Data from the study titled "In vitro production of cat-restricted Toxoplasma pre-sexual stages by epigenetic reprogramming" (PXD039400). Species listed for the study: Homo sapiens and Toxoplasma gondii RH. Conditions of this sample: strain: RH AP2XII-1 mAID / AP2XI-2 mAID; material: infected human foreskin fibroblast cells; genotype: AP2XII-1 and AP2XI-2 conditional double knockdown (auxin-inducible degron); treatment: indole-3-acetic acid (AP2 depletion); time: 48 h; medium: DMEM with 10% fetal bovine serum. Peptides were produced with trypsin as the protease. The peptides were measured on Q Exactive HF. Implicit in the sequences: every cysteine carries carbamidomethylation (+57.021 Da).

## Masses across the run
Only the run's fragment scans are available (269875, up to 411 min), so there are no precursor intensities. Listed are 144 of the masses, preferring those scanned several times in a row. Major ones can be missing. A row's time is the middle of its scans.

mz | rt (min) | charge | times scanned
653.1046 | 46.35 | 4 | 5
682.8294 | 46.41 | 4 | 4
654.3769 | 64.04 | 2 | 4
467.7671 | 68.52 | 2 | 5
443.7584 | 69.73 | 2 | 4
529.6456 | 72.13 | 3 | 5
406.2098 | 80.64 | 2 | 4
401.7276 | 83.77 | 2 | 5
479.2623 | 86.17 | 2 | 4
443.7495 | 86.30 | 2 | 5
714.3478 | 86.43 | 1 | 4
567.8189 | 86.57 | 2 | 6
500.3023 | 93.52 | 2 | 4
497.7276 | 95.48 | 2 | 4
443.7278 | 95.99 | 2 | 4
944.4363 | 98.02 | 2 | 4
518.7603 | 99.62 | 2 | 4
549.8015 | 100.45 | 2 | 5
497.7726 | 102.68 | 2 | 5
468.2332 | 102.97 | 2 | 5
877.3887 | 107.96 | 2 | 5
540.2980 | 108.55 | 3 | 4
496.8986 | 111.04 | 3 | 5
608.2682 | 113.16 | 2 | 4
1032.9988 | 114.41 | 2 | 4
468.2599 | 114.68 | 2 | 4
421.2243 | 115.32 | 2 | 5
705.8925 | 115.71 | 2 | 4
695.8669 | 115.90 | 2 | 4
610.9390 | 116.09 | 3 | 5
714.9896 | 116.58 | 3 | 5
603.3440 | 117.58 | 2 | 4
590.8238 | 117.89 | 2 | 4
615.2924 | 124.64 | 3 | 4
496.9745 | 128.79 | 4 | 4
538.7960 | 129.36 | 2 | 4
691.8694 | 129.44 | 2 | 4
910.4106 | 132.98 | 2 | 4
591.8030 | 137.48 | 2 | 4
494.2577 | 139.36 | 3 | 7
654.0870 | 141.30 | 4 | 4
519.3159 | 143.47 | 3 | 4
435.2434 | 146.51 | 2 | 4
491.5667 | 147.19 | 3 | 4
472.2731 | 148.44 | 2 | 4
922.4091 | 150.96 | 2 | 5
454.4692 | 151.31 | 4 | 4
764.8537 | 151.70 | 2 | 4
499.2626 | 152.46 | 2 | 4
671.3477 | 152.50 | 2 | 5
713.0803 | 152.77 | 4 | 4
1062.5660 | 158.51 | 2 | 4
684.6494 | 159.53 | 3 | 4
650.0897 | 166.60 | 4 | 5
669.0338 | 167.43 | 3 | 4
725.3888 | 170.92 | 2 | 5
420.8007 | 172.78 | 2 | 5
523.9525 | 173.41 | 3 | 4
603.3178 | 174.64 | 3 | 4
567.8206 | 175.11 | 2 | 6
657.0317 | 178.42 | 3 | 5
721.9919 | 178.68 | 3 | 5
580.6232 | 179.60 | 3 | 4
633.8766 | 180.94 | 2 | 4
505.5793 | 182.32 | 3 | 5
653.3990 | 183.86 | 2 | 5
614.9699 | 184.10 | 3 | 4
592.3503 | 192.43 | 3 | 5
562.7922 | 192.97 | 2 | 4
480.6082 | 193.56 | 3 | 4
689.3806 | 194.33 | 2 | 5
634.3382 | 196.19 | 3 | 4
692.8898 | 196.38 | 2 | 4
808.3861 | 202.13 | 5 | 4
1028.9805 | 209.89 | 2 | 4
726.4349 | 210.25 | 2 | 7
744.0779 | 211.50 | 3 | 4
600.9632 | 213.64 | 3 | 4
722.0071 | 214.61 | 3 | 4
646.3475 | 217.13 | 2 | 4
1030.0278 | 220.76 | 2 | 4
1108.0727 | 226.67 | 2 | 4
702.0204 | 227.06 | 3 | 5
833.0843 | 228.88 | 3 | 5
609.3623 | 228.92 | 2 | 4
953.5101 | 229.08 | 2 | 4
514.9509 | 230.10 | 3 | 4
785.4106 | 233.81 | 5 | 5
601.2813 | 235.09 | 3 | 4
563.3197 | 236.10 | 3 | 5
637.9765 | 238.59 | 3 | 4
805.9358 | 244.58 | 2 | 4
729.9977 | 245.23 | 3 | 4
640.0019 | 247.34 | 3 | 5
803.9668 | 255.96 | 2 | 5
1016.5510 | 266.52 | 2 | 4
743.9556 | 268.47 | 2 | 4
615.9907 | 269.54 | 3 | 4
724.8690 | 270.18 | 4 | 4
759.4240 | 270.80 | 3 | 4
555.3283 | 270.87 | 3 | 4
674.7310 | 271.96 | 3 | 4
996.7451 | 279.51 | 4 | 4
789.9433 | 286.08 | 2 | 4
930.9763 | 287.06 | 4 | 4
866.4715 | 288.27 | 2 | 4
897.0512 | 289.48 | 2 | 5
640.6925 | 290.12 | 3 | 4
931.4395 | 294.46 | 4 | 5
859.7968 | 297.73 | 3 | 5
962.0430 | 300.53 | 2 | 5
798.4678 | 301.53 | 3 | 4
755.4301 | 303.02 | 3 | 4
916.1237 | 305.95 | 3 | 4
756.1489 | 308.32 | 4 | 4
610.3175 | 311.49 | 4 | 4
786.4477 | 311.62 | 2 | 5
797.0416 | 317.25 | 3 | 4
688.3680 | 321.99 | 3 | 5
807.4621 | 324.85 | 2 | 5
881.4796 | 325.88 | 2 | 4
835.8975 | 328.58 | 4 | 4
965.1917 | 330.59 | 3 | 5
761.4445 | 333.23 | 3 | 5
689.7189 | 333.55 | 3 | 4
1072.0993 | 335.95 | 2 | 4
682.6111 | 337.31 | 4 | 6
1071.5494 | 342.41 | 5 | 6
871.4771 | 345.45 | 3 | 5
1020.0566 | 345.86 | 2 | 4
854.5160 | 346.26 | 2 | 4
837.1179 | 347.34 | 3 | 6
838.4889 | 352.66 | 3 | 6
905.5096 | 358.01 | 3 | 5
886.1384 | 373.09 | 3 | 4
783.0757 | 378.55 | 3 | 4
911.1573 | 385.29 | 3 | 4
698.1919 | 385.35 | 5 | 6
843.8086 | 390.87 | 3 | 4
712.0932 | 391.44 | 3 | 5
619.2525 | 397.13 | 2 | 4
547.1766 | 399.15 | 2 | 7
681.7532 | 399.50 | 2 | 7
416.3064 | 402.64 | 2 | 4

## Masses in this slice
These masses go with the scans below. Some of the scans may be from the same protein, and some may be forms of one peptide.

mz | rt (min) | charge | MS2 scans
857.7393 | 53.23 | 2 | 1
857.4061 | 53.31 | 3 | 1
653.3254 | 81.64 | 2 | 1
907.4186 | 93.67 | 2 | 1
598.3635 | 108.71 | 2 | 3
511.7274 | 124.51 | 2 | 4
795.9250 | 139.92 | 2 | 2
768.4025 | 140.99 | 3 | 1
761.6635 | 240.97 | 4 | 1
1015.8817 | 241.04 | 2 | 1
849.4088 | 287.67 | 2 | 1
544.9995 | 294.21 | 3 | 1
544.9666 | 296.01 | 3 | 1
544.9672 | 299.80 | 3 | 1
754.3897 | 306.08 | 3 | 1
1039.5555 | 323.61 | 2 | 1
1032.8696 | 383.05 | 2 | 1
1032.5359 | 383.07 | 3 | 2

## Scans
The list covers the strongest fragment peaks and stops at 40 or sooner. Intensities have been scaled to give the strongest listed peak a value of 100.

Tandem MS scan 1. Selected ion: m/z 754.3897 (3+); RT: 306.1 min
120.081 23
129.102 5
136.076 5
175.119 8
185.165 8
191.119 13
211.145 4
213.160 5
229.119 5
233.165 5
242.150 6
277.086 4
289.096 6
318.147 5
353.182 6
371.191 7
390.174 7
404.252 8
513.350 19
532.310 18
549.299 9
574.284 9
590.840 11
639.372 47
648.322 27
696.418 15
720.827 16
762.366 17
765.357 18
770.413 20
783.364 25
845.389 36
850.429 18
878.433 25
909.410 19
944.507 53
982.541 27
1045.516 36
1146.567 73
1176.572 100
Peak assignments:
404.252 → y4
532.310 → y6
770.413 → y8
1176.572 → y12
783.364 → y15(2+)
213.160 → b2
696.418 → b6
129.102 → y1-H2O
185.165 → a2
353.182 → int(EQL-H2O)
371.191 → int(EQL)
120.081 → imm(F)
Call: LVEQLLM[Oxidation]EIGDSFHTGASAVK
Conf.: probable, 90%
Next best: none

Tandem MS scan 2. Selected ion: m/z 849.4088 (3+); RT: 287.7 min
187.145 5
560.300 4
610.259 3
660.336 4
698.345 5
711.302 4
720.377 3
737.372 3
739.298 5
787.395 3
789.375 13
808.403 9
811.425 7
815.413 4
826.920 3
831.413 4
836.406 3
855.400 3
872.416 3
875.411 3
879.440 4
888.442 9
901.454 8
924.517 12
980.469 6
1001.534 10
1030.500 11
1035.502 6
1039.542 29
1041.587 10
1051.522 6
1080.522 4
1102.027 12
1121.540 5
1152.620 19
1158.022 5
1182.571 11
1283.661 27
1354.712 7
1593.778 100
Peak assignments:
660.336 → y6
789.375 → y7
888.442 → y8
1035.502 → y9
1182.571 → y10
1593.778 → y13
1102.027 → y20(2+)
1158.022 → y21-NH3(2+)
187.145 → a2
Call: TLEGAADTGHPWQFFVEAVEGER
Conf.: probable, 90%
Next best: none
Likely interfering peptide: GADVAMLDLLSTSFTR [z=2] - y6 698.345, y8 924.517, y9 1039.542, y11 1283.661, y12 1354.712

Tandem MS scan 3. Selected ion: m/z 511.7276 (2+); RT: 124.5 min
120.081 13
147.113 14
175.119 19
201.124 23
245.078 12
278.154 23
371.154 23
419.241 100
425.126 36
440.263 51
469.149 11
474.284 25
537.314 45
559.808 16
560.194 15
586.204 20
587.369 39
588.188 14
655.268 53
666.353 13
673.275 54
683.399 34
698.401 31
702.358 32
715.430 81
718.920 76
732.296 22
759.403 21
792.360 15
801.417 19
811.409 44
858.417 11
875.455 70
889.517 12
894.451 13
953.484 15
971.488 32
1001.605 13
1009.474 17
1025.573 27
Peak assignments: no ion series assigned
Call: no peptide assigned

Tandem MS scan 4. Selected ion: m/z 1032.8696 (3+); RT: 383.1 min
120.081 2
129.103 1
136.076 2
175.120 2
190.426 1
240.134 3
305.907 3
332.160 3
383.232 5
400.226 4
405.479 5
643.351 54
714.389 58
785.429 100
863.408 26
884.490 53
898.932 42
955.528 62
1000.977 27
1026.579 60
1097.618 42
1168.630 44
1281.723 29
Peak assignments:
175.120 → y1
643.351 → y7
714.389 → y8
785.429 → y9
884.490 → y10
955.528 → y11
1026.579 → y12
1097.618 → y13
1168.630 → y14
1281.723 → y15
400.226 → b5
863.408 → b16-NH3(2+)
898.932 → b17-NH3(2+)
240.134 → int(AAP)
120.081 → imm(F)
136.076 → imm(Y)
Call: LGATGFFHSLYDFANTALAAAAVAAPAATAGR with an M+2 precursor
Conf.: probable, 85%
Next best: other, outside chance, 15%

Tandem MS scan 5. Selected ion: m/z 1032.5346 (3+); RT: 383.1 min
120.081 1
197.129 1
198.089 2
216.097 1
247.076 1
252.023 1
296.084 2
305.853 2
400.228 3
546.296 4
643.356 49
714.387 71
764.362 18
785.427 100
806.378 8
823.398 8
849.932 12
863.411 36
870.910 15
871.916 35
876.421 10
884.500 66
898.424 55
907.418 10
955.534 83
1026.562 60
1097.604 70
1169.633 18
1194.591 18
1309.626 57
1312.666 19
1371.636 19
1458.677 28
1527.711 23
Peak assignments:
546.296 → y6
643.356 → y7
714.387 → y8
785.427 → y9
884.500 → y10
955.534 → y11
1026.562 → y12
1097.604 → y13
1194.591 → b11
1309.626 → b12
1527.711 → b14
764.362 → b14(2+)
871.916 → b16(2+)
907.418 → b17(2+)
863.411 → b16-NH3(2+)
898.424 → b17-H2O(2+)
198.089 → int(NT-H2O)
216.097 → int(NT)
120.081 → imm(F)
Call: LGATGFFHSLYDFANTALAAAAVAAPAATAGR with an M+1 precursor
Conf.: probable, 90%
Next best: none

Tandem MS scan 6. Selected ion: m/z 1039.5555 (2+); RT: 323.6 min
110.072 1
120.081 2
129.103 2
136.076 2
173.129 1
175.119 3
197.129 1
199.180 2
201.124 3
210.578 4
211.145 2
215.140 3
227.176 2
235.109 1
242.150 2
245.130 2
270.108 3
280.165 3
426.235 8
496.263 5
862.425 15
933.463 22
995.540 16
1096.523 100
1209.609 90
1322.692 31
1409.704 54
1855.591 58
Peak assignments:
175.119 → y1
862.425 → y8
933.463 → y9
1096.523 → y10
1209.609 → y11
1322.692 → y12
215.140 → a2
173.129 → int(SL-CO)
199.180 → int(LI-CO)
201.124 → int(SL)
211.145 → int(LP)
227.176 → int(LI)
235.109 → int(YA)
242.150 → int(LQ)
426.235 → int(PSLQ)
136.076 → imm(Y)
Call: ELPSLQSLIYASTGLAEER with an M+1 precursor
Conf.: probable, 90%
Next best: none

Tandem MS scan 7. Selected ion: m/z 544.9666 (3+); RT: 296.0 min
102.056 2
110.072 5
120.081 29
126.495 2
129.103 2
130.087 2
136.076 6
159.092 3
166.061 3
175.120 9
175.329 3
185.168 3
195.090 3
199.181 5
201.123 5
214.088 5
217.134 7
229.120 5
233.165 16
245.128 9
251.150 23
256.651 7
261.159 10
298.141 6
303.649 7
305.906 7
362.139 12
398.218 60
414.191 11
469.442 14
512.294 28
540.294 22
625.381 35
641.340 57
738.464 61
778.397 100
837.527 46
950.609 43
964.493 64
Peak assignments:
175.120 → y1
512.294 → y4
256.651 → y4(2+)
625.381 → y5
738.464 → y6
837.527 → y7
950.609 → y8
362.139 → int(M[Oxidation]DV)
110.072 → imm(H)
120.081 → imm(F)
Call: SSFM[Oxidation]DVLVLIHSIR
Conf.: probable, 90%
Next best: none

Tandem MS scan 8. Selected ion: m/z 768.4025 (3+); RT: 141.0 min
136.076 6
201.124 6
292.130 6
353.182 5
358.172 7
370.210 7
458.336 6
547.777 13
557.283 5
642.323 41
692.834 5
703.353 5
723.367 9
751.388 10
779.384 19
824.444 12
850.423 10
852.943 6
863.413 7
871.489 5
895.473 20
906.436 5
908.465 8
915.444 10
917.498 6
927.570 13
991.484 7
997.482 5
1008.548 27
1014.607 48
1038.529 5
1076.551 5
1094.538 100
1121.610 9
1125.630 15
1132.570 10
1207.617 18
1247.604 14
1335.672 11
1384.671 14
Peak assignments:
642.323 → y6
779.384 → y7
850.423 → y8
997.482 → y9
1094.538 → y10
547.777 → y10(2+)
1207.617 → y11
1335.672 → y12
852.943 → y15(2+)
358.172 → b3
723.367 → y13-H2O(2+)
908.465 → y16-NH3(2+)
370.210 → int(QQL)
Call: TQQLQQLQQLPFAHPTPDGR
Conf.: probable, 90%
Next best: none

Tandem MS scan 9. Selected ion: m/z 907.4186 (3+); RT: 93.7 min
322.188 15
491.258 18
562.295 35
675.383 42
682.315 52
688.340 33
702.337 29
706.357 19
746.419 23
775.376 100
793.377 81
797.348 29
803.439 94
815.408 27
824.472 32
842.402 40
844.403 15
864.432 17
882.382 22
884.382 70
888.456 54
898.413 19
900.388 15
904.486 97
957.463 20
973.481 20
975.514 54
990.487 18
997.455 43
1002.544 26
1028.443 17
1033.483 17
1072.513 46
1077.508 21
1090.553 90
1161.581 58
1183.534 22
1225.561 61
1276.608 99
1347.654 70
Peak assignments:
491.258 → y5
562.295 → y6
675.383 → y7
746.419 → y8
803.439 → y9
904.486 → y10
975.514 → y11
1090.553 → y12
1161.581 → y13
1276.608 → y14
1347.654 → y15
900.388 → b10
882.382 → b10-H2O
Call: ACAGATPEAATGSEVADADATGALAASTGR
Conf.: probable, 90%
Next best: none

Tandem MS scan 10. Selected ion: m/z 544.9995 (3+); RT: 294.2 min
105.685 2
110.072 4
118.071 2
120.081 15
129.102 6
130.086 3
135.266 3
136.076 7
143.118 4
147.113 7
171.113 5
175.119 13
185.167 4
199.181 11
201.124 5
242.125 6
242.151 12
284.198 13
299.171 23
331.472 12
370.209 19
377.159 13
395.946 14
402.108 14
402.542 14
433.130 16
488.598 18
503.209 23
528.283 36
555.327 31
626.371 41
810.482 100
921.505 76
Peak assignments:
147.113 → y1
555.327 → y5
810.482 → y8
284.198 → b3
129.102 → y1-H2O
130.086 → y1-NH3
201.124 → y2-NH3
199.181 → a2
143.118 → int(LG-CO)
171.113 → int(LG)
242.151 → int(LQ)
299.171 → int(GLQ)
370.209 → int(GLQA)
110.072 → imm(H)
Call: LLGLQAVQALASHLAK
Conf.: probable, 90%
Next best: none

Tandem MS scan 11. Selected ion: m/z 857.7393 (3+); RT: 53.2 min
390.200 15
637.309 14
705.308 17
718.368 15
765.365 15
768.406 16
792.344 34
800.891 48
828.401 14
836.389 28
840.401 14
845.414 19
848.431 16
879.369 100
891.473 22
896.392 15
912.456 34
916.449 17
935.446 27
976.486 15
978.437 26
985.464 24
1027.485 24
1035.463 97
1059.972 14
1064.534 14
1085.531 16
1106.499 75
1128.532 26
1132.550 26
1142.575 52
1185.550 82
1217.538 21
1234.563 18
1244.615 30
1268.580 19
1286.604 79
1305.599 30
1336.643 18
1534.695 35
Peak assignments:
390.200 → y4
705.308 → y7
792.344 → y8
879.369 → y9
978.437 → y10
1035.463 → y11
1106.499 → y12
1234.563 → y13
1305.599 → y14
1534.695 → y16
836.389 → y17(2+)
985.464 → y20(2+)
1085.531 → y22(2+)
1336.643 → b13
1217.538 → y13-NH3
Call: AAEESLVAQHTQAQAGVSSAEDAGDK with an M+1 precursor
Conf.: secure, 99%
Next best: none

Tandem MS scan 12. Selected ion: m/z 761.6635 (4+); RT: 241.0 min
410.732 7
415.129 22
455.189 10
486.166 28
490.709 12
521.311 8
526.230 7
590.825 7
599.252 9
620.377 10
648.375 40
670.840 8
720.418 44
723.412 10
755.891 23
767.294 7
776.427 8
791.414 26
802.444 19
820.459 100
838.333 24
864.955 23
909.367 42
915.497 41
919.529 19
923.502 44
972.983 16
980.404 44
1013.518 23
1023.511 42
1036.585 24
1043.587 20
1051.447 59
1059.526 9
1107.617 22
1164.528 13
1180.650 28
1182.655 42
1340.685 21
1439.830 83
Peak assignments:
723.412 → y7
820.459 → y8
410.732 → y8(2+)
919.529 → y9
1439.830 → y15
720.418 → y15(2+)
767.294 → b7
838.333 → b8
909.367 → b9
455.189 → b9(2+)
980.404 → b10
490.709 → b10(2+)
1051.447 → b11
526.230 → b11(2+)
1164.528 → b12
1013.518 → b22(2+)
802.444 → y8-H2O
521.311 → int(PPGGLV)
Call: AEHQDADAAAALGAALKPPGGLVVPTLAYGAK
Conf.: probable, 90%
Next best: none

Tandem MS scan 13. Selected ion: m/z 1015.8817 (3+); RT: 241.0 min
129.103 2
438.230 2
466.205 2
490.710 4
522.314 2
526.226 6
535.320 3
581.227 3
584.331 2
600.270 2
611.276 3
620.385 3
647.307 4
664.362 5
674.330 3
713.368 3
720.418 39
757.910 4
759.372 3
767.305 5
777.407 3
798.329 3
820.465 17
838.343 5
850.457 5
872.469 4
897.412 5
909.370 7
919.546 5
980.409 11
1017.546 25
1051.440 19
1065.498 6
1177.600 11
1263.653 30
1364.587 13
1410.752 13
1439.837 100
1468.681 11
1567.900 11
Peak assignments:
438.230 → y4
820.465 → y8
1439.837 → y15
720.418 → y15(2+)
1567.900 → y16
466.205 → b4
581.227 → b5
767.305 → b7
838.343 → b8
909.370 → b9
980.409 → b10
490.710 → b10(2+)
1051.440 → b11
526.226 → b11(2+)
611.276 → b13(2+)
129.103 → y1-H2O
Call: AEHQDADAAAALGAALKPPGGLVVPTLAYGAK with an M+2 precursor
Conf.: probable, 90%
Next best: none

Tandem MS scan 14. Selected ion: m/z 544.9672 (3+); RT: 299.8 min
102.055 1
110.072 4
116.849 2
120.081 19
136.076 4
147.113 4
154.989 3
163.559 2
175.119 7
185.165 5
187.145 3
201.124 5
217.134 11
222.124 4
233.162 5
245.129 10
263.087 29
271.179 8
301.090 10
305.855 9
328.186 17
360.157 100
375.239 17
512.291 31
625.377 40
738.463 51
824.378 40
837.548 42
The same precursor as scan 7, but 4 min later. The peaks in common include that scan's y1, y4, y5 and y6.
Peak assignments:
175.119 → y1
375.239 → y3
512.291 → y4
625.377 → y5
738.463 → y6
271.179 → y2-NH3
328.186 → int(DVL)
110.072 → imm(H)
120.081 → imm(F)
Call: SSFM[Oxidation]DVLVLIHSIR
Conf.: probable, 90%
Next best: none

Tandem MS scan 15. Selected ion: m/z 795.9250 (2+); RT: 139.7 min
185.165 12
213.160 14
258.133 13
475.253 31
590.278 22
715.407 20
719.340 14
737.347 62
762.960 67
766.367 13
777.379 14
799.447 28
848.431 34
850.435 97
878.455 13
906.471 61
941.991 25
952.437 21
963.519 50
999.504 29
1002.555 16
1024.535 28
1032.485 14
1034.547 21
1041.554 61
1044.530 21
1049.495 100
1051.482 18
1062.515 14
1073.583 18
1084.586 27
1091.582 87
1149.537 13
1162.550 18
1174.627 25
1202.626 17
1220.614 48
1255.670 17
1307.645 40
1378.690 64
Peak assignments:
475.253 → y5
590.278 → y6
737.347 → y7
850.435 → y8
963.519 → y9
1034.547 → y10
1091.582 → y11
1220.614 → y12
1307.645 → y13
1378.690 → y14
213.160 → b2
719.340 → y7-H2O
1073.583 → y11-H2O
1202.626 → y12-H2O
185.165 → a2
Call: VLASEGAILFDGAAEK
Conf.: secure, 99%
Next best: none

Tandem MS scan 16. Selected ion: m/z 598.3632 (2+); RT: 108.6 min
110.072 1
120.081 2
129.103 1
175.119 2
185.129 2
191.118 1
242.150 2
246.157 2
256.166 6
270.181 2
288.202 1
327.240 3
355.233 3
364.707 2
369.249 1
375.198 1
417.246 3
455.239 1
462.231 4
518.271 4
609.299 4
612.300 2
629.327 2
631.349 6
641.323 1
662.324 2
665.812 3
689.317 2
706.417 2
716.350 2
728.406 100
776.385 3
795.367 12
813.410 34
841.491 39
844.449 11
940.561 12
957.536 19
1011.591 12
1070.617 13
Peak assignments:
175.119 → y1
518.271 → y6
631.349 → y7
728.406 → y8
364.707 → y8(2+)
841.491 → y9
940.561 → y10
1011.591 → y11
185.129 → b2
256.166 → b3
355.233 → b4
327.240 → a4
242.150 → int(AAV)
Call: LAAVLPLSAGAGR
Conf.: secure, 99%
Next best: none

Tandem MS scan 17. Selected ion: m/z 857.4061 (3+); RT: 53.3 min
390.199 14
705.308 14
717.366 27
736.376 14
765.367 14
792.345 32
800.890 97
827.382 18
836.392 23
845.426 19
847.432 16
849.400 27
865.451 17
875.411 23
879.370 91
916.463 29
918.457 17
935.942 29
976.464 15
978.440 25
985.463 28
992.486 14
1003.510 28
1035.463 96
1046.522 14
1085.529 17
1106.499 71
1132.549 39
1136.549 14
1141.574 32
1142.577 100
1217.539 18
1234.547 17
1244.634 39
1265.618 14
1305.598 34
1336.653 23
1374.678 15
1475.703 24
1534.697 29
Peak assignments:
390.199 → y4
705.308 → y7
792.345 → y8
879.370 → y9
978.440 → y10
1035.463 → y11
1106.499 → y12
1234.547 → y13
1305.598 → y14
1534.697 → y16
836.392 → y17(2+)
935.942 → y19(2+)
985.463 → y20(2+)
1085.529 → y22(2+)
1265.618 → b12
1336.653 → b13
1217.539 → y13-NH3
827.382 → y17-H2O(2+)
976.464 → y20-H2O(2+)
Call: AAEESLVAQHTQAQAGVSSAEDAGDK
Conf.: secure, 99%
Next best: none

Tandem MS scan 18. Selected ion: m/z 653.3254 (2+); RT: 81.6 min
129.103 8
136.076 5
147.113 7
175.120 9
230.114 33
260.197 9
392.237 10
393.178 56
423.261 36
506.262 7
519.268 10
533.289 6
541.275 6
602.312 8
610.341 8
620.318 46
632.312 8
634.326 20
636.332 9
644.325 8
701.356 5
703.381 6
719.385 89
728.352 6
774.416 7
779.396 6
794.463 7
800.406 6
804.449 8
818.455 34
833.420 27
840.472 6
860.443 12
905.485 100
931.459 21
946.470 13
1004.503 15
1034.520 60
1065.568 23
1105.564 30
Peak assignments:
175.120 → y1
519.268 → y4
620.318 → y5
719.385 → y6
818.455 → y7
905.485 → y8
1034.520 → y9
1105.564 → y10
602.312 → y5-H2O
644.325 → p-H2O(2+)
Call: EAAESVVTSAWR
Conf.: secure, 99%
Next best: none

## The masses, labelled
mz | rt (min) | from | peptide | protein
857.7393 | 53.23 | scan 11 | AAEESLVAQHTQAQAGVSSAEDAGDK with an M+1 precursor | AP2 domain transcription factor AP2XI-3 (A0A125YGP5)
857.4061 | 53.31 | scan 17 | AAEESLVAQHTQAQAGVSSAEDAGDK | AP2 domain transcription factor AP2XI-3 (A0A125YGP5)
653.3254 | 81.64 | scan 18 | EAAESVVTSAWR | HEAT repeat-containing protein (A0A0F7V3C6)
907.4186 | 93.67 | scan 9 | ACAGATPEAATGSEVADADATGALAASTGR | AP2 domain transcription factor AP2XI-3 (A0A125YGP5)
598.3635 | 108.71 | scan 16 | LAAVLPLSAGAGR | AP2 domain transcription factor AP2XI-3 (A0A125YGP5)
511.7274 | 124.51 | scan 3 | no label | -
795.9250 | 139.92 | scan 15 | VLASEGAILFDGAAEK | AP2 domain transcription factor AP2XI-3 (A0A125YGP5)
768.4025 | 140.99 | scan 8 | TQQLQQLQQLPFAHPTPDGR | AP2 domain transcription factor AP2XI-3 (A0A125YGP5)
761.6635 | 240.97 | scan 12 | AEHQDADAAAALGAALKPPGGLVVPTLAYGAK | AP2 domain transcription factor AP2XI-3 (A0A125YGP5)
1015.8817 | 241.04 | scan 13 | AEHQDADAAAALGAALKPPGGLVVPTLAYGAK with an M+2 precursor | AP2 domain transcription factor AP2XI-3 (A0A125YGP5)
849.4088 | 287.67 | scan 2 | TLEGAADTGHPWQFFVEAVEGER | HEAT repeat-containing protein (A0A0F7V3C6)
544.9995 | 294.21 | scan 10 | LLGLQAVQALASHLAK | HEAT repeat-containing protein (A0A0F7V3C6)
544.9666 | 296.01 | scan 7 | SSFM[Oxidation]DVLVLIHSIR | HEAT repeat-containing protein (A0A0F7V3C6)
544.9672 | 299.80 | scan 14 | SSFM[Oxidation]DVLVLIHSIR | HEAT repeat-containing protein (A0A0F7V3C6)
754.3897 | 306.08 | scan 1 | LVEQLLM[Oxidation]EIGDSFHTGASAVK | HEAT repeat-containing protein (A0A0F7V3C6)
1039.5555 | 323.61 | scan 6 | ELPSLQSLIYASTGLAEER with an M+1 precursor | HEAT repeat-containing protein (A0A0F7V3C6)
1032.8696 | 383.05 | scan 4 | LGATGFFHSLYDFANTALAAAAVAAPAATAGR with an M+2 precursor | AP2 domain transcription factor AP2XI-3 (A0A125YGP5)
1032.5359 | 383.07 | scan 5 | LGATGFFHSLYDFANTALAAAAVAAPAATAGR with an M+1 precursor | AP2 domain transcription factor AP2XI-3 (A0A125YGP5)

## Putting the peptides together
- Scans 1, 2, 6, 7, 10, 14 and 18: 6 peptides of HEAT repeat-containing protein (BN1205_081520, A0A0F7V3C6, Toxoplasma gondii). These scans cover residues 937-957, 1682-1695, 1869-1887, 2473-2495, 2796-2811 and 2869-2880 of its 3896 residues.
- Scans 4, 5, 8, 9, 11, 12, 13, 15, 16 and 17: 7 peptides of AP2 domain transcription factor AP2XI-3 (TGVEG_310950, A0A125YGP5, Toxoplasma gondii). These scans cover residues 151-166, 272-284, 371-402, 778-839, 1124-1143 and 1217-1242 of its 1399 residues.